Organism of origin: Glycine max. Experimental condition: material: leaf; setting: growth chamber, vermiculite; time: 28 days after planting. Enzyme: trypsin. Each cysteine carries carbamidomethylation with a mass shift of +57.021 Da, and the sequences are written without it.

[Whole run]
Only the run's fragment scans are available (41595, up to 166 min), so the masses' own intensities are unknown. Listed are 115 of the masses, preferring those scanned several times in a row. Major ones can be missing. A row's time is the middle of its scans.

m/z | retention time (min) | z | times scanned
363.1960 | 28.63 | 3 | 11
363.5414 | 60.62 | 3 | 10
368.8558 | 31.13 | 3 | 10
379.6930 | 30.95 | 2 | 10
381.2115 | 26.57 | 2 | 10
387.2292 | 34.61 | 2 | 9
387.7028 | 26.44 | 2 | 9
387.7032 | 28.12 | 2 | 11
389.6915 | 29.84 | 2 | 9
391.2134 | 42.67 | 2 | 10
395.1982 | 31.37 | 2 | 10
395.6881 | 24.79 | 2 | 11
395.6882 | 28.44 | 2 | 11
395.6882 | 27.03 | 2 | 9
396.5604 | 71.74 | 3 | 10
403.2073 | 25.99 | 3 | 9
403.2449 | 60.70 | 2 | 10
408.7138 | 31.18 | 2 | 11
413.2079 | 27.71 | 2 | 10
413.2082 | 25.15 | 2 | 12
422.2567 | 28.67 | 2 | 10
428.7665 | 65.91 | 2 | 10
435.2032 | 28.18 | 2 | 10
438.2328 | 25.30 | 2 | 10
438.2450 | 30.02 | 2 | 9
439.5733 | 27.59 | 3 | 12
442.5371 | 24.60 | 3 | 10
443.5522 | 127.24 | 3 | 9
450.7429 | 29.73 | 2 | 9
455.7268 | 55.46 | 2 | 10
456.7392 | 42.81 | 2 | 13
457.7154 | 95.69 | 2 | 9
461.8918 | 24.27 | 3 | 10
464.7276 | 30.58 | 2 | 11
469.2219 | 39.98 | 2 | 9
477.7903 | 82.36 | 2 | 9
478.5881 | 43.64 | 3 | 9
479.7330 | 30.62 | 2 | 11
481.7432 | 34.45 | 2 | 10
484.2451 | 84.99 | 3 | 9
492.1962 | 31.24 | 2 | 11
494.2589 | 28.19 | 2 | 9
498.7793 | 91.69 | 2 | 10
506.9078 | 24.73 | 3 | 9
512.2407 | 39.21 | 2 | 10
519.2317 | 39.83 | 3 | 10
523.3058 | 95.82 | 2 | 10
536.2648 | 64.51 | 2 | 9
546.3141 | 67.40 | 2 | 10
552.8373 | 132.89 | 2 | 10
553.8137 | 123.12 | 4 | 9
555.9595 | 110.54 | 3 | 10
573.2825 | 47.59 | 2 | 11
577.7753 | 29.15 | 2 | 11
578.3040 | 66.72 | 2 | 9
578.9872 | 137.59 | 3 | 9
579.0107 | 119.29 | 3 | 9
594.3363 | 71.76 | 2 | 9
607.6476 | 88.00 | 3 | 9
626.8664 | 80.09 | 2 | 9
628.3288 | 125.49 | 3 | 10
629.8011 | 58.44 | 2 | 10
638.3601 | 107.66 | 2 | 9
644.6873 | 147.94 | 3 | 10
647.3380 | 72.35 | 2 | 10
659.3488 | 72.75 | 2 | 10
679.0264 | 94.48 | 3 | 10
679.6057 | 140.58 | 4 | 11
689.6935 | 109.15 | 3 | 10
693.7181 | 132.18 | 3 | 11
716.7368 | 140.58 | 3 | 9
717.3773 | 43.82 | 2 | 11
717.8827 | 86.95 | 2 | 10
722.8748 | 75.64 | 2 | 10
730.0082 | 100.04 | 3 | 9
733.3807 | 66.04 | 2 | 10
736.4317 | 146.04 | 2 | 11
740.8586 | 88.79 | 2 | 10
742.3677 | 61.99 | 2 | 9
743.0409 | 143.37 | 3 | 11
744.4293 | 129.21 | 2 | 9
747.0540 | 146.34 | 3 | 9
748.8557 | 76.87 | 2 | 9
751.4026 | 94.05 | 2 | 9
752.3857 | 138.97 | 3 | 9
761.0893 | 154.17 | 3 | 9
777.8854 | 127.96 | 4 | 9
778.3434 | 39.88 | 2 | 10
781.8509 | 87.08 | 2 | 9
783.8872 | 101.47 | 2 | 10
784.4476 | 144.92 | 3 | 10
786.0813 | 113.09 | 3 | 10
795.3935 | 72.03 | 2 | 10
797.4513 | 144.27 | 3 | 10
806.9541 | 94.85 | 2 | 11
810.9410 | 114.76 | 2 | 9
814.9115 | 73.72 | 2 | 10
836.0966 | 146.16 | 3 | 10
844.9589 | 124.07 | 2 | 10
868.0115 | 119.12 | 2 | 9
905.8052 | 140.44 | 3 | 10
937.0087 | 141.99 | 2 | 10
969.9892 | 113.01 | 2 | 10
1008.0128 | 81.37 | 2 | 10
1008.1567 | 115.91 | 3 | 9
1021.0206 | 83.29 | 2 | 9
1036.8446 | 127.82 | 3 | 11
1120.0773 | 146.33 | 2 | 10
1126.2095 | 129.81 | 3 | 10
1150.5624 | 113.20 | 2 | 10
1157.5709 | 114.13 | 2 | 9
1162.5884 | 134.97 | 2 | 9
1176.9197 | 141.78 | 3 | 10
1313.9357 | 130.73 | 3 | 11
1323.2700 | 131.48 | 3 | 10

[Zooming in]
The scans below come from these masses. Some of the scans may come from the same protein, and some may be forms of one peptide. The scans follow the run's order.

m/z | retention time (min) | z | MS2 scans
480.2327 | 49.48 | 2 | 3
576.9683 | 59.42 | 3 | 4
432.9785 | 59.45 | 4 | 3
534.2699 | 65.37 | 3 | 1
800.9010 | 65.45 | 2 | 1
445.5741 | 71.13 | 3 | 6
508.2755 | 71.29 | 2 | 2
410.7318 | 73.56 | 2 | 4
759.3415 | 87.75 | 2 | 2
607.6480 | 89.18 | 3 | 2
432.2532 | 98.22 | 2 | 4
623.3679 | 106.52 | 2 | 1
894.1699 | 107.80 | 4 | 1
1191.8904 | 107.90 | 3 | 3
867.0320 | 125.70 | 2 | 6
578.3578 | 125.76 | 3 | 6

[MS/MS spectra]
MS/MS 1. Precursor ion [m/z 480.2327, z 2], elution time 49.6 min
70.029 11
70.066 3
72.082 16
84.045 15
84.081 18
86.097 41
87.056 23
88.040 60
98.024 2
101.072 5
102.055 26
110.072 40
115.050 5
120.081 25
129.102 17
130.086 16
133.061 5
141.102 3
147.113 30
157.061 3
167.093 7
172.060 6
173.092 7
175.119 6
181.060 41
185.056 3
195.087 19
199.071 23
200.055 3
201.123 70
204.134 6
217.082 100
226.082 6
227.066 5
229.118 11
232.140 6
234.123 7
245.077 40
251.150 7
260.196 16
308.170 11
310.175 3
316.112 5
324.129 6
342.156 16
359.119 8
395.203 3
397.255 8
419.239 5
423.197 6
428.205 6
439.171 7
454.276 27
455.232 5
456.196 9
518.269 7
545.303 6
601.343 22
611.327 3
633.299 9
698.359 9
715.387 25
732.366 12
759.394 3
Matched peaks:
m/z 147.113: y1 +K
m/z 260.196: y2 +L
m/z 397.255: y3 +H
m/z 454.276: y4 +G
m/z 601.343: y5 +F
m/z 715.387: y6 +N
m/z 245.077: b2 +DE
m/z 359.119: b3 +N
m/z 129.102: y1-H2O
m/z 130.086: y1-NH3
m/z 698.359: y6-NH3
m/z 227.066: b2-H2O
m/z 88.040: a1
m/z 217.082: a2
m/z 167.093: internal GH-CO
m/z 195.087: internal GH
m/z 251.150: internal HL
m/z 308.170: internal GHL
m/z 342.156: internal FGH
m/z 456.196: internal NFGH
m/z 84.045: E-H2O immonium
m/z 84.081: K-NH3 immonium
m/z 86.097: L/I immonium
m/z 87.056: N immonium
m/z 102.055: E immonium
m/z 110.072: H immonium
m/z 120.081: F immonium
Candidate: DENFGHLK (0.99)
Protein: Lipoxygenase (VLXC, A0A0R0IYE6) (or a close relative)

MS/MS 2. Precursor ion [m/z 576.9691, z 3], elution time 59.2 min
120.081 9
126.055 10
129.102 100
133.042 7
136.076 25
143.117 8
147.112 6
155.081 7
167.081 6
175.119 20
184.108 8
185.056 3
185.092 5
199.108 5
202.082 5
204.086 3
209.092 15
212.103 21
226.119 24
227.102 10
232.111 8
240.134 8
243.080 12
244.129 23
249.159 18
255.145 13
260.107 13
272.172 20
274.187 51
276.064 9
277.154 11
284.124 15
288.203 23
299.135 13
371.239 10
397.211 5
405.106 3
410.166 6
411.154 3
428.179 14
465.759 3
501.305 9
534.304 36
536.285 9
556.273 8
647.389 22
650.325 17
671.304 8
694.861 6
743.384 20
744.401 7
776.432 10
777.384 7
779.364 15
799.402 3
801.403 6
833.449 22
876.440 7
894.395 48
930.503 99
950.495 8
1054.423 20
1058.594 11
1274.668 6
Matched peaks:
m/z 175.119: y1 +R
m/z 272.172: y2 +P
m/z 371.239: y3 +V
m/z 534.304: y4 +Y
m/z 647.389: y5 +I
m/z 776.432: y6 +E
m/z 833.449: y7 +G
m/z 930.503: y8 +P
m/z 465.759: y8++
m/z 1058.594: y9 +K
m/z 1274.668: y11 +SE
m/z 694.861: y12++ +N
m/z 743.384: y13++ +P
m/z 244.129: b2 +KD
m/z 671.304: b6
m/z 799.402: b7 +K
m/z 255.145: y2-NH3
m/z 226.119: b2-H2O
m/z 227.102: b2-NH3
m/z 284.124: internal PGE
m/z 299.135: internal PNS
m/z 397.211: internal PGEI
m/z 428.179: internal PNSE
m/z 556.273: internal PNSEK
m/z 136.076: Y immonium
Candidate: KDPNSEKPGEIYVPR (0.99)
Protein: Lipoxygenase (VLXC, A0A0R0IYE6)
Likely interfering peptide: VCDENFDVR (2+), giving b2 260.107, y2 274.187, y4 536.285, y5 650.325, y6 779.364, y7 894.395, y8 1054.423

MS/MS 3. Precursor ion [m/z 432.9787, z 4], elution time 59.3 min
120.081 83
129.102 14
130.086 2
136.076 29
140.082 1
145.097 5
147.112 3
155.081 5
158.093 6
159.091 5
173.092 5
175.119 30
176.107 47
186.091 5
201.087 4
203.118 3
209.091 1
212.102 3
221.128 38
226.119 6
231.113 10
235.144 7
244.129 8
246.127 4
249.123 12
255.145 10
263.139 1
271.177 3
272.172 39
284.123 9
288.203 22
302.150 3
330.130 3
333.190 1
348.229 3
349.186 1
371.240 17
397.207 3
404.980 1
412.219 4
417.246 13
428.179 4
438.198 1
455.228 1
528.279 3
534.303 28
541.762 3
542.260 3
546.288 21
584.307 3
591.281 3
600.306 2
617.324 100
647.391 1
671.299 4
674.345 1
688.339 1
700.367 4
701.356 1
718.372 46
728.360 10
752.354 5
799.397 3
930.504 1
The same neutral mass as scan 2, in a different charge state and at about the same time. The peaks in common include that scan's b6, b7, y1, y2, y3, y4, y5 and y8.
Matched peaks:
m/z 175.119: y1 +R
m/z 272.172: y2 +P
m/z 371.240: y3 +V
m/z 534.303: y4 +Y
m/z 647.391: y5 +I
m/z 930.504: y8 +PGE
m/z 244.129: b2 +KD
m/z 455.228: b4 +PN
m/z 542.260: b5 +S
m/z 671.299: b6 +E
m/z 799.397: b7 +K
m/z 541.762: b10++ +PGE
m/z 158.093: y1-NH3
m/z 255.145: y2-NH3
m/z 226.119: b2-H2O
m/z 438.198: b4-NH3
m/z 284.123: internal PGE
m/z 397.207: internal PGEI
m/z 412.219: internal EKPG
m/z 428.179: internal PNSE
m/z 136.076: Y immonium
Candidate: KDPNSEKPGEIYVPR (0.99)
Protein: Lipoxygenase (VLXC, A0A0R0IYE6)

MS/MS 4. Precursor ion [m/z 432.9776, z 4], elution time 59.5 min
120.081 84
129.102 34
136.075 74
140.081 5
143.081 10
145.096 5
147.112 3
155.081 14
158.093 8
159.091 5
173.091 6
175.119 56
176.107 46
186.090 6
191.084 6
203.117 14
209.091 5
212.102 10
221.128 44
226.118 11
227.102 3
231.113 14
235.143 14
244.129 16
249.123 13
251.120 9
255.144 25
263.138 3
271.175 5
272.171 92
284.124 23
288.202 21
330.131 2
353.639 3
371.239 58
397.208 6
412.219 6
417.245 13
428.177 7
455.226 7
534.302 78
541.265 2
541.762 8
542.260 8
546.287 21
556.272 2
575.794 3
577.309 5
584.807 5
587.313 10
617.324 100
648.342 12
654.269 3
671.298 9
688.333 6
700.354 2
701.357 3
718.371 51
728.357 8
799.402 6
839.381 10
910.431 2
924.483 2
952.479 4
The same neutral mass as scan 2, in a different charge state and at about the same time. Shared peaks include that scan's b2, b6, y1, y2, y3 and y4.
Matched peaks:
m/z 175.119: y1 +R
m/z 272.171: y2 +P
m/z 371.239: y3 +V
m/z 534.302: y4 +Y
m/z 244.129: b2 +KD
m/z 455.226: b4 +PN
m/z 542.260: b5 +S
m/z 671.298: b6 +E
m/z 541.762: b10++
m/z 158.093: y1-NH3
m/z 255.144: y2-NH3
m/z 226.118: b2-H2O
m/z 227.102: b2-NH3
m/z 654.269: b6-NH3
m/z 155.081: internal PG
m/z 212.102: internal PN
m/z 235.143: internal YV-CO
m/z 263.138: internal YV
m/z 284.124: internal PGE
m/z 397.208: internal PGEI
m/z 412.219: internal EKPG
m/z 428.177: internal PNSE
m/z 556.272: internal PNSEK
m/z 136.075: Y immonium
Candidate: KDPNSEKPGEIYVPR (0.99)
Protein: Lipoxygenase (VLXC, A0A0R0IYE6)

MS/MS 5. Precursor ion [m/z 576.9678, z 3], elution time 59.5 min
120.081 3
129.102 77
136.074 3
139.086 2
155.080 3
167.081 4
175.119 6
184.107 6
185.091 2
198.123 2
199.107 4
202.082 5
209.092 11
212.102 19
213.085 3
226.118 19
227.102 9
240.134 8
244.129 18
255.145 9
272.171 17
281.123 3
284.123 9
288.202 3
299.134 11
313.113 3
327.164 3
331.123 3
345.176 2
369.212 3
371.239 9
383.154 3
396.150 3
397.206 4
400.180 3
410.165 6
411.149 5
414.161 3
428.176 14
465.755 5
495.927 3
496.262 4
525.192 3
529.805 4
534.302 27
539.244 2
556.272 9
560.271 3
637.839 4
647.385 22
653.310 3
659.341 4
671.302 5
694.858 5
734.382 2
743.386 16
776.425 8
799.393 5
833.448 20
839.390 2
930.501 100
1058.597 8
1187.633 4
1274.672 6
Same neutral mass as scan 4, at another charge and at about the same time. The peaks in common include scan 4's b2, b6, y1, y2, y3 and y4.
Matched peaks:
m/z 175.119: y1 +R
m/z 272.171: y2 +P
m/z 371.239: y3 +V
m/z 534.302: y4 +Y
m/z 647.385: y5 +I
m/z 776.425: y6 +E
m/z 833.448: y7 +G
m/z 930.501: y8 +P
m/z 465.755: y8++
m/z 1058.597: y9 +K
m/z 529.805: y9++
m/z 1187.633: y10 +E
m/z 1274.672: y11 +S
m/z 637.839: y11++
m/z 694.858: y12++ +N
m/z 743.386: y13++ +P
m/z 495.927: y13+++
m/z 244.129: b2 +KD
m/z 671.302: b6
m/z 799.393: b7 +K
m/z 255.145: y2-NH3
m/z 734.382: y13-H2O++
m/z 226.118: b2-H2O
m/z 227.102: b2-NH3
m/z 155.080: internal PG
m/z 184.107: internal PN-CO
m/z 185.091: internal DP-CO
m/z 202.082: internal NS
m/z 212.102: internal PN
m/z 213.085: internal DP
m/z 281.123: internal PNS-H2O
m/z 284.123: internal PGE
m/z 299.134: internal PNS
m/z 313.113: internal NSE-H2O
m/z 327.164: internal SEK-H2O
m/z 331.123: internal NSE
m/z 345.176: internal SEK
m/z 397.206: internal PGEI
m/z 414.161: internal DPNS
m/z 428.176: internal PNSE
m/z 556.272: internal PNSEK
m/z 560.271: internal PGEIY
m/z 659.341: internal PGEIYV
m/z 136.074: Y immonium
m/z 496.262: y13+++ iso1
Candidate: KDPNSEKPGEIYVPR (0.99)
Protein: Lipoxygenase (VLXC, A0A0R0IYE6)

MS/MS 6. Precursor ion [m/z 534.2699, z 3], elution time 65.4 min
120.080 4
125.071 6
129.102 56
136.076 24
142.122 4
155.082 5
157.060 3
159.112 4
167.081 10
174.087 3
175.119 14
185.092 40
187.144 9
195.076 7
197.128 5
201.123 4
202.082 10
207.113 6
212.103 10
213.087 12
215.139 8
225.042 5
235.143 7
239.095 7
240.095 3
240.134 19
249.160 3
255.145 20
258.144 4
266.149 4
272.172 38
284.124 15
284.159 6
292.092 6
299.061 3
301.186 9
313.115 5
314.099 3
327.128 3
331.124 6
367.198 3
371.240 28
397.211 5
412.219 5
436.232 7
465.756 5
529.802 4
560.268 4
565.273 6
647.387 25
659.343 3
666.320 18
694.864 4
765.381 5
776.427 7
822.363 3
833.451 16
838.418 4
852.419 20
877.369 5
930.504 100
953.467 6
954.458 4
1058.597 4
Against scan 4, this peptide measures about 128.09 Da lighter. The peaks in common include scan 4's y1, y2 and y3. Moved by the same mass: scan 4's b4 to 327.128 (b3 here).
Matched peaks:
m/z 175.119: y1 +R
m/z 272.172: y2 +P
m/z 371.240: y3 +V
m/z 647.387: y5 +IY
m/z 776.427: y6 +E
m/z 833.451: y7 +G
m/z 930.504: y8 +P
m/z 465.756: y8++
m/z 1058.597: y9 +K
m/z 529.802: y9++
m/z 694.864: y12++ +NSE
m/z 213.087: b2 +DP
m/z 327.128: b3 +N
m/z 255.145: y2-NH3
m/z 195.076: b2-H2O
m/z 185.092: a2
m/z 155.082: internal PG
m/z 174.087: internal NS-CO
m/z 197.128: internal VP
m/z 202.082: internal NS
m/z 212.103: internal PN
m/z 240.134: internal EK-H2O
m/z 258.144: internal EK
m/z 284.124: internal PGE
m/z 313.115: internal NSE-H2O
m/z 331.124: internal NSE
m/z 397.211: internal PGEI
m/z 412.219: internal EKPG
m/z 560.268: internal PGEIY
m/z 659.343: internal PGEIYV
m/z 136.076: Y immonium
Candidate: DPNSEKPGEIYVPR (0.99)
Protein: Lipoxygenase (VLXC, A0A0R0IYE6)

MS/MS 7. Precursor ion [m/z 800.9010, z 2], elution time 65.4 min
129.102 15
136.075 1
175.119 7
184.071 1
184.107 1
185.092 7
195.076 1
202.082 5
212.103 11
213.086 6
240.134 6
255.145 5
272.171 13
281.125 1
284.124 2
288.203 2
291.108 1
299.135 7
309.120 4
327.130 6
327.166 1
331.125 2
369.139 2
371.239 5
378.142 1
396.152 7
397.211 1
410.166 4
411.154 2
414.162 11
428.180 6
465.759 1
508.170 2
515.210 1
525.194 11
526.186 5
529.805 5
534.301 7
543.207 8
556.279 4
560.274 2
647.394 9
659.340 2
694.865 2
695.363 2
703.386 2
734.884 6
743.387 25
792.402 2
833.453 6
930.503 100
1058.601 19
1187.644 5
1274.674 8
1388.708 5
The same neutral mass as scan 6, at another charge and at about the same time. Recurring here: scan 6's y3, y5, y7, y8, y8++, y9, y9++ and y12++.
Matched peaks:
m/z 175.119: y1 +R
m/z 272.171: y2 +P
m/z 371.239: y3 +V
m/z 534.301: y4 +Y
m/z 647.394: y5 +I
m/z 833.453: y7 +GE
m/z 930.503: y8 +P
m/z 465.759: y8++
m/z 1058.601: y9 +K
m/z 529.805: y9++
m/z 1187.644: y10 +E
m/z 1274.674: y11 +S
m/z 1388.708: y12 +N
m/z 694.865: y12++
m/z 743.387: y13++ +P
m/z 213.086: b2 +DP
m/z 327.130: b3 +N
m/z 414.162: b4 +S
m/z 543.207: b5 +E
m/z 255.145: y2-NH3
m/z 734.884: y13-NH3++
m/z 195.076: b2-H2O
m/z 309.120: b3-H2O
m/z 396.152: b4-H2O
m/z 525.194: b5-H2O
m/z 526.186: b5-NH3
m/z 185.092: a2
m/z 299.135: a3
m/z 515.210: a5
m/z 792.402: precursor-NH3++
m/z 184.071: internal NS-H2O
m/z 184.107: internal PN-CO
m/z 202.082: internal NS
m/z 212.103: internal PN
m/z 284.124: internal PGE
m/z 331.125: internal NSE
m/z 397.211: internal PGEI
m/z 428.180: internal PNSE
m/z 560.274: internal PGEIY
m/z 659.340: internal PGEIYV
m/z 136.075: Y immonium
m/z 695.363: y12++ iso1
Candidate: DPNSEKPGEIYVPR (0.99)
Protein: Lipoxygenase (VLXC, A0A0R0IYE6)

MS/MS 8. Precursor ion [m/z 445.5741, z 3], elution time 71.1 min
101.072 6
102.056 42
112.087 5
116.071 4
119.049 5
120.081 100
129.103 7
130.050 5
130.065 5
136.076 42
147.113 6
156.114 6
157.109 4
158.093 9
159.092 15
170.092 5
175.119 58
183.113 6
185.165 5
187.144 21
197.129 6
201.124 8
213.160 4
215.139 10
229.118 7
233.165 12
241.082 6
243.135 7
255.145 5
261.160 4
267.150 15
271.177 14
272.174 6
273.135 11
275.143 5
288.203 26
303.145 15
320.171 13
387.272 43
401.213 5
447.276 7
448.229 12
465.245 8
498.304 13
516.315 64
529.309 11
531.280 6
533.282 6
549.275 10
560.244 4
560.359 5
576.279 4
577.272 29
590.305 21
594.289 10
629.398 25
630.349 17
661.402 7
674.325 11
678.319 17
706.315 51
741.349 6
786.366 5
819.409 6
Matched peaks:
m/z 175.119: y1 +R
m/z 288.203: y2 +L
m/z 387.272: y3 +V
m/z 516.315: y4 +E
m/z 629.398: y5 +L
m/z 320.171: b2 +YR
m/z 448.229: b3 +Q
m/z 577.272: b4 +E
m/z 706.315: b5 +E
m/z 157.109: y1-H2O
m/z 158.093: y1-NH3
m/z 271.177: y2-NH3
m/z 498.304: y4-H2O
m/z 303.145: b2-NH3
m/z 560.244: b4-NH3
m/z 549.275: a4
m/z 678.319: a5
m/z 185.165: internal VL-CO
m/z 201.124: internal EV-CO
m/z 213.160: internal VL
m/z 215.139: internal EL-CO
m/z 229.118: internal EV
m/z 243.135: internal EL
m/z 101.072: Q immonium
m/z 102.056: E immonium
m/z 112.087: R-NH3 immonium
m/z 136.076: Y immonium
Candidate: YRQEELEVLR (0.99)
Protein: Lipoxygenase (VLXC, A0A0R0IYE6)

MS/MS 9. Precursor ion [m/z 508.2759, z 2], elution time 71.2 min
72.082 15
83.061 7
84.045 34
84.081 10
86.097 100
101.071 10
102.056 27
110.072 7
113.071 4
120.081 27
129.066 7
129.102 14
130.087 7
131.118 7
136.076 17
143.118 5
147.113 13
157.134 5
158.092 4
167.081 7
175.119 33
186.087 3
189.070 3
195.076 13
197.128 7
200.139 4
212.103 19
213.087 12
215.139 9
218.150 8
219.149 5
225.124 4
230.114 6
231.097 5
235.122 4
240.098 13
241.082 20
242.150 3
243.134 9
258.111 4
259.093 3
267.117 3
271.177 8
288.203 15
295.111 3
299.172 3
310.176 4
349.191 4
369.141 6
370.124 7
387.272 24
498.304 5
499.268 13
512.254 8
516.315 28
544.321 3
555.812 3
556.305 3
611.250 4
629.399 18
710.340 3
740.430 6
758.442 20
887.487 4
Relative to scan 8, this peptide measures about 319.16 Da lighter. Shared peaks include scan 8's y1, y2, y3, y4 and y5. Moved by the same mass: that scan's b4 to 258.111 (b2 here).
Matched peaks:
m/z 175.119: y1 +R
m/z 288.203: y2 +L
m/z 387.272: y3 +V
m/z 516.315: y4 +E
m/z 629.399: y5 +L
m/z 758.442: y6 +E
m/z 887.487: y7 +E
m/z 258.111: b2 +QE
m/z 158.092: y1-NH3
m/z 271.177: y2-NH3
m/z 498.304: y4-H2O
m/z 740.430: y6-H2O
m/z 240.098: b2-H2O
m/z 241.082: b2-NH3
m/z 369.141: b3-H2O
m/z 370.124: b3-NH3
m/z 710.340: b6-H2O
m/z 101.071: a1
m/z 230.114: a2
m/z 499.268: precursor-H2O++
m/z 215.139: internal EL-CO
m/z 225.124: internal EL-H2O
m/z 231.097: internal EE-CO
m/z 243.134: internal EL
m/z 259.093: internal EE
m/z 72.082: V immonium
m/z 84.045: E-H2O immonium
m/z 86.097: L/I immonium
m/z 102.056: E immonium
Candidate: QEELEVLR (0.95) or QEEIEVLR (0.05)
These differ only by I and L, which have the same mass.
Protein: Lipoxygenase (VLXC, A0A0R0IYE6)

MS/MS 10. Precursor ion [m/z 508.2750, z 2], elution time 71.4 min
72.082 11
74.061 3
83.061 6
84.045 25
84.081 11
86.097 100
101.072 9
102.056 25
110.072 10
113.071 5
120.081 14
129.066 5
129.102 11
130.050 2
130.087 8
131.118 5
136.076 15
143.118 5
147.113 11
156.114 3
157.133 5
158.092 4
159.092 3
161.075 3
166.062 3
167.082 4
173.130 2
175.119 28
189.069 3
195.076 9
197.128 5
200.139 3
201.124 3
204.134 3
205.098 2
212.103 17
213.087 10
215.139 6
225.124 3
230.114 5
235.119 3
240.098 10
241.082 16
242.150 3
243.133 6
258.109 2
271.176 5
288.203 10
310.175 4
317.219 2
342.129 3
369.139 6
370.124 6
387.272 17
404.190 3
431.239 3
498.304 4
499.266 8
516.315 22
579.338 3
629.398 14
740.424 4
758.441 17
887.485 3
The same precursor as scan 9 and at about the same time. Recurring here: that scan's b2, y1, y2, y3, y4, y5, y6 and y7.
Matched peaks:
m/z 175.119: y1 +R
m/z 288.203: y2 +L
m/z 387.272: y3 +V
m/z 516.315: y4 +E
m/z 629.398: y5 +L
m/z 758.441: y6 +E
m/z 887.485: y7 +E
m/z 258.109: b2 +QE
m/z 158.092: y1-NH3
m/z 271.176: y2-NH3
m/z 498.304: y4-H2O
m/z 740.424: y6-H2O
m/z 240.098: b2-H2O
m/z 241.082: b2-NH3
m/z 369.139: b3-H2O
m/z 370.124: b3-NH3
m/z 101.072: a1
m/z 230.114: a2
m/z 499.266: precursor-H2O++
m/z 215.139: internal EL-CO
m/z 225.124: internal EL-H2O
m/z 243.133: internal EL
m/z 72.082: V immonium
m/z 84.045: E-H2O immonium
m/z 86.097: L/I immonium
m/z 102.056: E immonium
Candidate: QEELEVLR (0.95) or QEEIEVLR (0.05)
These differ only by I and L, which have the same mass.
Protein: Lipoxygenase (VLXC, A0A0R0IYE6)

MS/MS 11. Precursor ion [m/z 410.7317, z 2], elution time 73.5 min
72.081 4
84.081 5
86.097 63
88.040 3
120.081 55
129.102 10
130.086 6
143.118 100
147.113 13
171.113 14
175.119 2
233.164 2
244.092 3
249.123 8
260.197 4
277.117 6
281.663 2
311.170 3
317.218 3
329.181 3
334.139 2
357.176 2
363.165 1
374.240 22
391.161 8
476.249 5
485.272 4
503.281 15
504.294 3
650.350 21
Matched peaks:
m/z 147.113: y1 +K
m/z 260.197: y2 +I
m/z 317.218: y3 +G
m/z 374.240: y4 +G
m/z 503.281: y5 +E
m/z 650.350: y6 +F
m/z 171.113: b2 +GL
m/z 129.102: y1-H2O
m/z 130.086: y1-NH3
m/z 485.272: y5-H2O
m/z 143.118: a2
m/z 244.092: internal EGG
m/z 249.123: internal FE-CO
m/z 277.117: internal FE
m/z 334.139: internal FEG
m/z 357.176: internal EGGI
m/z 391.161: internal FEGG
m/z 84.081: K-NH3 immonium
m/z 86.097: L/I immonium
m/z 120.081: F immonium
Candidate: GLFEGGIK (0.99)
Protein: Lipoxygenase (VLXC, A0A0R0IYE6)

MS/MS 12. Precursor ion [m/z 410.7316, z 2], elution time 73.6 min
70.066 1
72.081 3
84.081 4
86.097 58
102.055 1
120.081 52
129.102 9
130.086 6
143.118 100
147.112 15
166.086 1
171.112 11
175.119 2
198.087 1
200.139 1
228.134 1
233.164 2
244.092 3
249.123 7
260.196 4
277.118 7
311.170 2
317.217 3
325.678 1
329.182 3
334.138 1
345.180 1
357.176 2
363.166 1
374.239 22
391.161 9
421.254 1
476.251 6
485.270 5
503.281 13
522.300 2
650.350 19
The same precursor as scan 11 and at about the same time. The peaks in common include scan 11's b2, y1, y2, y3, y4, y5 and y6.
Matched peaks:
m/z 147.112: y1 +K
m/z 260.196: y2 +I
m/z 317.217: y3 +G
m/z 374.239: y4 +G
m/z 503.281: y5 +E
m/z 650.350: y6 +F
m/z 325.678: y6++
m/z 171.112: b2 +GL
m/z 129.102: y1-H2O
m/z 130.086: y1-NH3
m/z 485.270: y5-H2O
m/z 143.118: a2
m/z 228.134: internal GGI
m/z 244.092: internal EGG
m/z 249.123: internal FE-CO
m/z 277.118: internal FE
m/z 334.138: internal FEG
m/z 357.176: internal EGGI
m/z 391.161: internal FEGG
m/z 84.081: K-NH3 immonium
m/z 86.097: L/I immonium
m/z 102.055: E immonium
m/z 120.081: F immonium
Candidate: GLFEGGIK (0.99)
Protein: Lipoxygenase (VLXC, A0A0R0IYE6)

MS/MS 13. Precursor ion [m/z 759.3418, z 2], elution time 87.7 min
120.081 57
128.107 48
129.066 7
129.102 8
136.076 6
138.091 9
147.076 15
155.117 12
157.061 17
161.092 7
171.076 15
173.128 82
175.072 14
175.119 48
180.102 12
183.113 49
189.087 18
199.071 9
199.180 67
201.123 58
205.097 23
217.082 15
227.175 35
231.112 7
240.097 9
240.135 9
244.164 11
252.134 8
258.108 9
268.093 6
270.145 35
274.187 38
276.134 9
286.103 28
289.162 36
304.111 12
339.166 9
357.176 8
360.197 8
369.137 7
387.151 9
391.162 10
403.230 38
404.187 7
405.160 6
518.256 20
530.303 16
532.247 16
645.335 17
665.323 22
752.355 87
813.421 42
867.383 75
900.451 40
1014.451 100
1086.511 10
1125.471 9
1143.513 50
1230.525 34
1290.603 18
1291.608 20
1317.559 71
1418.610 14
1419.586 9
Matched peaks:
m/z 175.119: y1 +R
m/z 274.187: y2 +V
m/z 403.230: y3 +E
m/z 518.256: y4 +D
m/z 665.323: y5 +F
m/z 752.355: y6 +S
m/z 867.383: y7 +D
m/z 1014.451: y8 +F
m/z 1230.525: y10 +SE
m/z 1317.559: y11 +S
m/z 1418.610: y12 +T
m/z 201.123: b2 +VT
m/z 183.113: b2-H2O
m/z 270.145: b3-H2O
m/z 357.176: b4-H2O
m/z 173.128: a2
m/z 147.076: internal SS-CO
m/z 157.061: internal SS-H2O
m/z 161.092: internal TS-CO
m/z 171.076: internal TS-H2O
m/z 175.072: internal SS
m/z 189.087: internal TS
m/z 199.071: internal SE-H2O
m/z 217.082: internal SE
m/z 286.103: internal SSE-H2O
m/z 304.111: internal SSE
m/z 405.160: internal TSSE
m/z 120.081: F immonium
Candidate: VTSSEFDSFDEVR (0.99)
Protein: Lipoxygenase (VLXC, A0A0R0IYE6)

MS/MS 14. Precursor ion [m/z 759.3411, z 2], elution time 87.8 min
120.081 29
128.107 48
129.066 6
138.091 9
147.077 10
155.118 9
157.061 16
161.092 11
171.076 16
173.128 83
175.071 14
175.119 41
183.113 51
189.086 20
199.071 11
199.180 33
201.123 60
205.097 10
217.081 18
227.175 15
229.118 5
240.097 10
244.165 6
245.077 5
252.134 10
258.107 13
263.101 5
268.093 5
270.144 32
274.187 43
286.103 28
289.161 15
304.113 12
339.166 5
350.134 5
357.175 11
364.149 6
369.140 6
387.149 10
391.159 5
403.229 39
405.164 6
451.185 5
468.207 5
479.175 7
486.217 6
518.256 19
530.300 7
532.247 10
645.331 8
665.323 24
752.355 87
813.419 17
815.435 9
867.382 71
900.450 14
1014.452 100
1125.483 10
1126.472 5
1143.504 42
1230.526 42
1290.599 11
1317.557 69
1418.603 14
Same precursor as scan 13 and at about the same time. The peaks in common include that scan's y4, y5, y6, y7, y8, y10, y11 and y12.
Matched peaks:
m/z 175.119: y1 +R
m/z 274.187: y2 +V
m/z 403.229: y3 +E
m/z 518.256: y4 +D
m/z 665.323: y5 +F
m/z 752.355: y6 +S
m/z 867.382: y7 +D
m/z 1014.452: y8 +F
m/z 1230.526: y10 +SE
m/z 1317.557: y11 +S
m/z 1418.603: y12 +T
m/z 201.123: b2 +VT
m/z 1125.483: y9-H2O
m/z 1126.472: y9-NH3
m/z 183.113: b2-H2O
m/z 270.144: b3-H2O
m/z 357.175: b4-H2O
m/z 486.217: b5-H2O
m/z 173.128: a2
m/z 147.077: internal SS-CO
m/z 157.061: internal SS-H2O
m/z 161.092: internal TS-CO
m/z 171.076: internal TS-H2O
m/z 175.071: internal SS
m/z 189.086: internal TS
m/z 199.071: internal SE-H2O
m/z 217.081: internal SE
m/z 229.118: internal EV
m/z 245.077: internal DE
m/z 263.101: internal FD
m/z 286.103: internal SSE-H2O
m/z 304.113: internal SSE
m/z 350.134: internal FDS
m/z 364.149: internal SEF
m/z 451.185: internal SSEF
m/z 479.175: internal SEFD
m/z 120.081: F immonium
Candidate: VTSSEFDSFDEVR (0.99)
Protein: Lipoxygenase (VLXC, A0A0R0IYE6)

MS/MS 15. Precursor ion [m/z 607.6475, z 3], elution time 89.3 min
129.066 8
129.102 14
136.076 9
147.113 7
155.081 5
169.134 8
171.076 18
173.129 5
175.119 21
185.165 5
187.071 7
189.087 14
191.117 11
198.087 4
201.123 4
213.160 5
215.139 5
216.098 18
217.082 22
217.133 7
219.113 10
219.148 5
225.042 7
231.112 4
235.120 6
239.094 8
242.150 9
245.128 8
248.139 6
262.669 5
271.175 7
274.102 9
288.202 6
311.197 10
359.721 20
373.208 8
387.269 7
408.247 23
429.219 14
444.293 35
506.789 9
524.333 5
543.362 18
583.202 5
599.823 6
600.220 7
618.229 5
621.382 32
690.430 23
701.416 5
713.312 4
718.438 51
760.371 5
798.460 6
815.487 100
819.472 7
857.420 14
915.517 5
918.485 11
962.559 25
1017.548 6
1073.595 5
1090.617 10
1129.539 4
Matched peaks:
m/z 175.119: y1 +R
m/z 288.202: y2 +I
m/z 387.269: y3 +V
m/z 524.333: y4 +H
m/z 262.669: y4++
m/z 621.382: y5 +P
m/z 311.197: y5++
m/z 718.438: y6 +P
m/z 359.721: y6++
m/z 815.487: y7 +P
m/z 408.247: y7++
m/z 962.559: y8 +F
m/z 1090.617: y9 +Q
m/z 217.082: b2 +TD
m/z 274.102: b3 +G
m/z 618.229: b6 +ENT
m/z 271.175: y2-NH3
m/z 701.416: y6-NH3
m/z 798.460: y7-NH3
m/z 1073.595: y9-NH3
m/z 600.220: b6-H2O
m/z 713.312: b7-H2O
m/z 189.087: a2
m/z 185.165: internal VI-CO
m/z 187.071: internal GE
m/z 198.087: internal NT-H2O
m/z 213.160: internal VI
m/z 215.139: internal TL
m/z 216.098: internal NT
m/z 217.133: internal FP-CO
m/z 235.120: internal PH
m/z 242.150: internal LQ
m/z 245.128: internal FP
Candidate: TDGENTLQFPPPHVIR (0.99)
Protein: Lipoxygenase (VLXC, A0A0R0IYE6)

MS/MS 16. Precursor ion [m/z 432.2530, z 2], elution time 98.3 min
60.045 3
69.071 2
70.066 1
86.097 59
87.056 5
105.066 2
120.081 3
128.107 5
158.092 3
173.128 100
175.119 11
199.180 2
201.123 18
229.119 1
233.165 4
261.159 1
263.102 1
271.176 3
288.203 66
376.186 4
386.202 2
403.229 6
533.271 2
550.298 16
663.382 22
Matched peaks:
m/z 175.119: y1 +R
m/z 288.203: y2 +L
m/z 403.229: y3 +D
m/z 550.298: y4 +F
m/z 663.382: y5 +I
m/z 201.123: b2 +SI
m/z 158.092: y1-NH3
m/z 271.176: y2-NH3
m/z 386.202: y3-NH3
m/z 533.271: y4-NH3
m/z 60.045: a1
m/z 173.128: a2
m/z 229.119: internal DL
m/z 233.165: internal IF-CO
m/z 261.159: internal IF
m/z 263.102: internal FD
m/z 376.186: internal IFD
m/z 86.097: L/I immonium
m/z 120.081: F immonium
Candidate: SIIFDLR (0.99)
Protein: Lipoxygenase (VLXC, A0A0R0IYE6)

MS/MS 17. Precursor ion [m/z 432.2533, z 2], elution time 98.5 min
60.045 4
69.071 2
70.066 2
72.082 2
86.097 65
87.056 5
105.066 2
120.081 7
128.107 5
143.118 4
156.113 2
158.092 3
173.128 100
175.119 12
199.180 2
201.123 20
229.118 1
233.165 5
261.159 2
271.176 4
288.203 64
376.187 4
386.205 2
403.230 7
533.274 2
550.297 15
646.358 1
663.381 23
The same precursor as scan 16 and at about the same time. The peaks in common include scan 16's b2, y1, y2, y3, y4 and y5.
Matched peaks:
m/z 175.119: y1 +R
m/z 288.203: y2 +L
m/z 403.230: y3 +D
m/z 550.297: y4 +F
m/z 663.381: y5 +I
m/z 201.123: b2 +SI
m/z 158.092: y1-NH3
m/z 271.176: y2-NH3
m/z 386.205: y3-NH3
m/z 533.274: y4-NH3
m/z 646.358: y5-NH3
m/z 60.045: a1
m/z 173.128: a2
m/z 229.118: internal DL
m/z 233.165: internal IF-CO
m/z 261.159: internal IF
m/z 376.187: internal IFD
m/z 86.097: L/I immonium
m/z 120.081: F immonium
Candidate: SIIFDLR (0.99)
Protein: Lipoxygenase (VLXC, A0A0R0IYE6)

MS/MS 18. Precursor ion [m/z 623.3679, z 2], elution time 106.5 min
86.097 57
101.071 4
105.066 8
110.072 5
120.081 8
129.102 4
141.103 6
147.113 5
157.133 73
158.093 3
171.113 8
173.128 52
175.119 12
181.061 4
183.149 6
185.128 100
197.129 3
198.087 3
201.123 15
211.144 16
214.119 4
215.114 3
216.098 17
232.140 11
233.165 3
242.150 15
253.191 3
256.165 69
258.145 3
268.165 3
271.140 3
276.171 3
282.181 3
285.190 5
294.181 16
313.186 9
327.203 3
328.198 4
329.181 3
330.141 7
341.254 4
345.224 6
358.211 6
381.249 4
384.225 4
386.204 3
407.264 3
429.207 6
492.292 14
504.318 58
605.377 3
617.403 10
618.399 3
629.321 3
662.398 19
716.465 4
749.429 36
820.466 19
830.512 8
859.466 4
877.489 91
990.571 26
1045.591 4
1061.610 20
Matched peaks:
m/z 147.113: y1 +K
m/z 294.181: y2 +F
m/z 407.264: y3 +L
m/z 504.318: y4 +P
m/z 617.403: y5 +I
m/z 716.465: y6 +V
m/z 830.512: y7 +N
m/z 201.123: b2 +SL
m/z 629.321: b6
m/z 129.102: y1-H2O
m/z 276.171: y2-H2O
m/z 173.128: a2
m/z 327.203: internal NVI
m/z 329.181: internal LSQ
m/z 330.141: internal SQN
m/z 358.211: internal PLF
m/z 429.207: internal SQNV
m/z 86.097: L/I immonium
m/z 101.071: Q immonium
m/z 120.081: F immonium
Candidate: SLSQNVIPLFK (0.90)
Protein: Lipoxygenase (VLXC, A0A0R0IYE6)
Likely interfering peptide: ALALGASGIFIGR (2+), giving y1 175.119, b2 185.128, y2 232.140, b3 256.165, y3 345.224, y4 492.292, y5 605.377, y6 662.398, y7 749.429, y8 820.466, y9 877.489, y10 990.571, y11 1061.610

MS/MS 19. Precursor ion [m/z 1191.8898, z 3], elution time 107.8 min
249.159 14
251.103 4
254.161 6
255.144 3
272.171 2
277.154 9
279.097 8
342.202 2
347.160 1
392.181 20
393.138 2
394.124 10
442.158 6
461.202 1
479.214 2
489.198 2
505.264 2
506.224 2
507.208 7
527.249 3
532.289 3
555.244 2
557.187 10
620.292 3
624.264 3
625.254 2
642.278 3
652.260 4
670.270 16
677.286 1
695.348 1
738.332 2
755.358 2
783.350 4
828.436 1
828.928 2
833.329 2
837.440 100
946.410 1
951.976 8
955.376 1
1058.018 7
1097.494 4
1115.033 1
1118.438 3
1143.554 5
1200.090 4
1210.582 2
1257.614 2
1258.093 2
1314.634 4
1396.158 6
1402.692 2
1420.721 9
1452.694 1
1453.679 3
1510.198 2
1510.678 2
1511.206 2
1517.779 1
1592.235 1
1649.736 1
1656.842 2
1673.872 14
Matched peaks:
m/z 272.171: y2 +PR
m/z 532.289: y4 +PY
m/z 695.348: y5 +Y
m/z 1097.494: y10
m/z 1210.582: y11 +I
m/z 1420.721: y13 +PI
m/z 1673.872: y15 +PR
m/z 837.440: y15++
m/z 951.976: y18++ +GGD
m/z 1058.018: y20++ +PD
m/z 1115.033: y21++ +N
m/z 1143.554: y22++ +G
m/z 1200.090: y23++ +L
m/z 1257.614: y24++ +D
m/z 1314.634: y25++ +N
m/z 1396.158: y26++ +Y
m/z 1452.694: y27++ +I
m/z 1510.198: y28++ +D
m/z 277.154: b2 +IY
m/z 392.181: b3 +D
m/z 555.244: b4 +Y
m/z 670.270: b5 +D
m/z 783.350: b6 +I
m/z 946.410: b7 +Y
m/z 254.161: y2-H2O
m/z 255.144: y2-NH3
m/z 1402.692: y13-H2O
m/z 1656.842: y15-NH3
m/z 828.436: y15-H2O++
m/z 828.928: y15-NH3++
m/z 652.260: b5-H2O
m/z 249.159: a2
m/z 527.249: a4
m/z 642.278: a5
m/z 755.358: a6
m/z 251.103: internal YD-CO
m/z 279.097: internal YD
m/z 393.138: internal YND
m/z 394.124: internal DYD
m/z 442.158: internal YDY
m/z 506.224: internal DIYN
m/z 507.208: internal DYDI
m/z 557.187: internal YDYD
Candidate: IYDYDIYNDLGNPDGGDPRPIIGGSSNYPYPR (0.99)
Protein: Lipoxygenase (VLXC, A0A0R0IYE6)

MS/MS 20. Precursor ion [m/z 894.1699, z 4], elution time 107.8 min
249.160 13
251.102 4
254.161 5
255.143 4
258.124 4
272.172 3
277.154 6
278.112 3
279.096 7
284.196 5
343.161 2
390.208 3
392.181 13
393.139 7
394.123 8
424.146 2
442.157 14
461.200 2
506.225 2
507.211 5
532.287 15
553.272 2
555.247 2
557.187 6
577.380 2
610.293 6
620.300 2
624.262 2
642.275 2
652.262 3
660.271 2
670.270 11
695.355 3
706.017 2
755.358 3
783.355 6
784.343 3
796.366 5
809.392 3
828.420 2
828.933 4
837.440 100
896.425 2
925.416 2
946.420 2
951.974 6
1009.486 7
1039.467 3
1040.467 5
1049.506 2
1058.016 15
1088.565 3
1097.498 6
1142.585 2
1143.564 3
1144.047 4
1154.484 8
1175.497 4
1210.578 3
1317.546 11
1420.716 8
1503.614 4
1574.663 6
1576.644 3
The same neutral mass as scan 19, at another charge and at about the same time. The peaks in common include that scan's y4, y5, y10, y11, y13, y15++, y18++ and y20++.
Matched peaks:
m/z 272.172: y2 +PR
m/z 532.287: y4 +PY
m/z 695.355: y5 +Y
m/z 809.392: y6 +N
m/z 896.425: y7 +S
m/z 1097.498: y10 +GGS
m/z 1210.578: y11 +I
m/z 1420.716: y13 +PI
m/z 837.440: y15++ +PR
m/z 951.974: y18++ +GGD
m/z 1009.486: y19++ +D
m/z 1058.016: y20++ +P
m/z 277.154: b2 +IY
m/z 392.181: b3 +D
m/z 555.247: b4 +Y
m/z 670.270: b5 +D
m/z 783.355: b6 +I
m/z 946.420: b7 +Y
m/z 1175.497: b9 +ND
m/z 254.161: y2-H2O
m/z 255.143: y2-NH3
m/z 828.933: y15-NH3++
m/z 1049.506: y20-NH3++
m/z 652.262: b5-H2O
m/z 249.160: a2
m/z 642.275: a5
m/z 755.358: a6
m/z 251.102: internal YD-CO
m/z 278.112: internal YN
m/z 279.096: internal YD
m/z 343.161: internal NDL
m/z 393.139: internal YND
m/z 394.123: internal DYD
m/z 442.157: internal YDY
m/z 506.225: internal DIYN
m/z 507.211: internal DYDI
m/z 557.187: internal YDYD
m/z 577.380: internal PRPII
Candidate: IYDYDIYNDLGNPDGGDPRPIIGGSSNYPYPR (0.99)
Protein: Lipoxygenase (VLXC, A0A0R0IYE6)
Likely interfering peptide: VIAWYDNEWGYSQR (2+), giving b3 284.196, y3 390.208, y4 553.272, y5 610.293, y7 925.416, y9 1154.484, y10 1317.546, y12 1574.663

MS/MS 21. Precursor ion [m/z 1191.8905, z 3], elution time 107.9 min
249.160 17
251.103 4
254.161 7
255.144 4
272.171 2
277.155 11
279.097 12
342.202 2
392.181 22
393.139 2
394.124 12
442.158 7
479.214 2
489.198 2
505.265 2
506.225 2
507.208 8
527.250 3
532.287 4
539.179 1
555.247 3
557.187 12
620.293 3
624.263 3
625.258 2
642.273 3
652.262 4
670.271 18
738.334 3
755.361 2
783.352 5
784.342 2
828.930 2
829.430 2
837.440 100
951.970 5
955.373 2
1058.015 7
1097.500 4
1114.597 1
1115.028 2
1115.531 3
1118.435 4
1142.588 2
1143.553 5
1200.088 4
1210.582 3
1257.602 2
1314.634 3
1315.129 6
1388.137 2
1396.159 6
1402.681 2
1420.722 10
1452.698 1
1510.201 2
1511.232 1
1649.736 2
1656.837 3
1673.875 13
The same neutral mass as scan 20, in a different charge state and at about the same time. Recurring here: that scan's y2, y4, y10, y11, y13, y15++, y18++ and y20++.
Matched peaks:
m/z 272.171: y2 +PR
m/z 532.287: y4 +PY
m/z 1097.500: y10
m/z 1210.582: y11 +I
m/z 1420.722: y13 +PI
m/z 1673.875: y15 +PR
m/z 837.440: y15++
m/z 951.970: y18++ +GGD
m/z 1058.015: y20++ +PD
m/z 1115.028: y21++ +N
m/z 1143.553: y22++ +G
m/z 1200.088: y23++ +L
m/z 1257.602: y24++ +D
m/z 1314.634: y25++ +N
m/z 1396.159: y26++ +Y
m/z 1452.698: y27++ +I
m/z 1510.201: y28++ +D
m/z 277.155: b2 +IY
m/z 392.181: b3 +D
m/z 555.247: b4 +Y
m/z 670.271: b5 +D
m/z 783.352: b6 +I
m/z 254.161: y2-H2O
m/z 255.144: y2-NH3
m/z 1656.837: y15-NH3
m/z 828.930: y15-NH3++
m/z 652.262: b5-H2O
m/z 249.160: a2
m/z 527.250: a4
m/z 642.273: a5
m/z 755.361: a6
m/z 251.103: internal YD-CO
m/z 279.097: internal YD
m/z 393.139: internal YND
m/z 394.124: internal DYD
m/z 442.158: internal YDY
m/z 506.225: internal DIYN
m/z 507.208: internal DYDI
m/z 557.187: internal YDYD
m/z 829.430: y15-NH3++ iso1
m/z 1115.531: y21++ iso1
m/z 1315.129: y25++ iso1
Candidate: IYDYDIYNDLGNPDGGDPRPIIGGSSNYPYPR (0.99)
Protein: Lipoxygenase (VLXC, A0A0R0IYE6)

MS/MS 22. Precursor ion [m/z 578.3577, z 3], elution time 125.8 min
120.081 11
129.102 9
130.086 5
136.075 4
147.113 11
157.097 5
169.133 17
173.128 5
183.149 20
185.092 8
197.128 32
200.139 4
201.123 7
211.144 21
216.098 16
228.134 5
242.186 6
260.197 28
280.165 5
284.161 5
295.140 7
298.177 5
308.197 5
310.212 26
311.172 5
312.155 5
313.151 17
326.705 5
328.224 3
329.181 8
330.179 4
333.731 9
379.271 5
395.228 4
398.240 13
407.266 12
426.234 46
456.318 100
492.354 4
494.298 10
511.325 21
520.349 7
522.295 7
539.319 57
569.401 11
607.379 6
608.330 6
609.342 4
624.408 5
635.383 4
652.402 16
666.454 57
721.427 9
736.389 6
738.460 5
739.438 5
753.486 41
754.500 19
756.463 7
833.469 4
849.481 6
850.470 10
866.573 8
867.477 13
Matched peaks:
m/z 147.113: y1 +K
m/z 260.197: y2 +L
m/z 456.318: y4 +PV
m/z 569.401: y5 +L
m/z 666.454: y6 +P
m/z 333.731: y6++
m/z 753.486: y7 +S
m/z 866.573: y8 +I
m/z 211.144: b2 +LP
m/z 426.234: b4 +TN
m/z 539.319: b5 +I
m/z 652.402: b6 +L
m/z 739.438: b7 +S
m/z 129.102: y1-H2O
m/z 130.086: y1-NH3
m/z 242.186: y2-H2O
m/z 522.295: b5-NH3
m/z 721.427: b7-H2O
m/z 849.481: b8-H2O
m/z 850.470: b8-NH3
m/z 183.149: a2
m/z 398.240: a4
m/z 511.325: a5
m/z 624.408: a6
m/z 157.097: internal SP-CO
m/z 169.133: internal PV-CO
m/z 173.128: internal LS-CO
m/z 185.092: internal SP
m/z 197.128: internal PV
m/z 200.139: internal NI-CO
m/z 201.123: internal LS
m/z 216.098: internal TN
m/z 228.134: internal NI
m/z 280.165: internal ISP-H2O
m/z 295.140: internal PTN-H2O
m/z 298.177: internal ISP
m/z 308.197: internal PLP
m/z 310.212: internal LPV
m/z 311.172: internal TNI-H2O
m/z 313.151: internal PTN
m/z 329.181: internal TNI
m/z 395.228: internal SPLP
m/z 407.266: internal PLPV
m/z 520.349: internal PLPVL
Candidate: LPTNILSQISPLPVLK (0.99)
Protein: Lipoxygenase (VLXC, A0A0R0IYE6)

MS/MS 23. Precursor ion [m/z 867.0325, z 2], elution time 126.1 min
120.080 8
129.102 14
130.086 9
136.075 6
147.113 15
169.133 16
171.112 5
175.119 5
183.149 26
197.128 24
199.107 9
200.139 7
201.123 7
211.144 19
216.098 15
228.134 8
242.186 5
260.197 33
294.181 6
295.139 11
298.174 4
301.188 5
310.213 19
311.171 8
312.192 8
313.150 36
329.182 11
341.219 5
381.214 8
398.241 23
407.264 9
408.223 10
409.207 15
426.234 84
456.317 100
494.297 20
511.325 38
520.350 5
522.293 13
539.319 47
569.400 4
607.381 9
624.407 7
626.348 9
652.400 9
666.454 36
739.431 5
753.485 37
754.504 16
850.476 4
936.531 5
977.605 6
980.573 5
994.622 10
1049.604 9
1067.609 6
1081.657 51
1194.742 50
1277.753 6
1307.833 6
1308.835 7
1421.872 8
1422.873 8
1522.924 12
Same neutral mass as scan 22, at another charge and at about the same time. Recurring here: scan 22's b6, b7, y1, y2, y4, y5, y6 and y7.
Matched peaks:
m/z 147.113: y1 +K
m/z 260.197: y2 +L
m/z 456.317: y4 +PV
m/z 569.400: y5 +L
m/z 666.454: y6 +P
m/z 753.485: y7 +S
m/z 994.622: y9 +QI
m/z 1081.657: y10 +S
m/z 1194.742: y11 +L
m/z 1307.833: y12 +I
m/z 1421.872: y13 +N
m/z 1522.924: y14 +T
m/z 211.144: b2 +LP
m/z 312.192: b3 +T
m/z 426.234: b4 +N
m/z 539.319: b5 +I
m/z 652.400: b6 +L
m/z 739.431: b7 +S
m/z 980.573: b9 +QI
m/z 1067.609: b10 +S
m/z 1277.753: b12 +PL
m/z 129.102: y1-H2O
m/z 130.086: y1-NH3
m/z 242.186: y2-H2O
m/z 977.605: y9-NH3
m/z 294.181: b3-H2O
m/z 408.223: b4-H2O
m/z 409.207: b4-NH3
m/z 522.293: b5-NH3
m/z 850.476: b8-NH3
m/z 1049.604: b10-H2O
m/z 183.149: a2
m/z 398.241: a4
m/z 511.325: a5
m/z 624.407: a6
m/z 169.133: internal PV-CO
m/z 171.112: internal PT-CO
m/z 197.128: internal PV
m/z 199.107: internal PT
m/z 200.139: internal NI-CO
m/z 201.123: internal LS
m/z 216.098: internal TN
m/z 228.134: internal NI
m/z 295.139: internal PTN-H2O
m/z 298.174: internal ISP
m/z 310.213: internal LPV
m/z 311.171: internal TNI-H2O
m/z 313.150: internal PTN
m/z 329.182: internal TNI
m/z 341.219: internal NIL
m/z 407.264: internal PLPV
m/z 520.350: internal PLPVL
m/z 626.348: internal PTNILS
m/z 1308.835: y12 iso1
m/z 1422.873: y13 iso1
Candidate: LPTNILSQISPLPVLK (0.99)
Protein: Lipoxygenase (VLXC, A0A0R0IYE6)

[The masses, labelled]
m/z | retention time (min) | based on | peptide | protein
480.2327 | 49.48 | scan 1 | DENFGHLK | VLXC (or a close relative)
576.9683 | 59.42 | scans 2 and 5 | KDPNSEKPGEIYVPR | VLXC
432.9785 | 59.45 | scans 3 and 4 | KDPNSEKPGEIYVPR | VLXC
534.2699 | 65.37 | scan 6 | DPNSEKPGEIYVPR | VLXC
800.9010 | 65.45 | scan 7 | DPNSEKPGEIYVPR | VLXC
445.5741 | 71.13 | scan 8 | YRQEELEVLR | VLXC
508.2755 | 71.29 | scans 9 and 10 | QEELEVLR | VLXC
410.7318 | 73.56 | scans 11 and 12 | GLFEGGIK | VLXC
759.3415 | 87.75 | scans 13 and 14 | VTSSEFDSFDEVR | VLXC
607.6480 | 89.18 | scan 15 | TDGENTLQFPPPHVIR | VLXC
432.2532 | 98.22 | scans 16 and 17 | SIIFDLR | VLXC
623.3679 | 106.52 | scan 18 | SLSQNVIPLFK | VLXC
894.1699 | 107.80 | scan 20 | IYDYDIYNDLGNPDGGDPRPIIGGSSNYPYPR | VLXC
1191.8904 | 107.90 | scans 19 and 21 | IYDYDIYNDLGNPDGGDPRPIIGGSSNYPYPR | VLXC
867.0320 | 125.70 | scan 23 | LPTNILSQISPLPVLK | VLXC
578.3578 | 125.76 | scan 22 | LPTNILSQISPLPVLK | VLXC

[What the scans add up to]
- Scans 1, 2, 3, 4, 5, 6, 7, 8, 9, 10, 11, 12, 13, 14, 15, 16, 17, 18, 19, 20, 21, 22 and 23: 12 peptides of Lipoxygenase (VLXC, A0A0R0IYE6). These scans cover residues 189-198, 211-242, 253-275, 286-340 and 345-360 of its 859 residues. 1 of the peptides could also come from a close relative.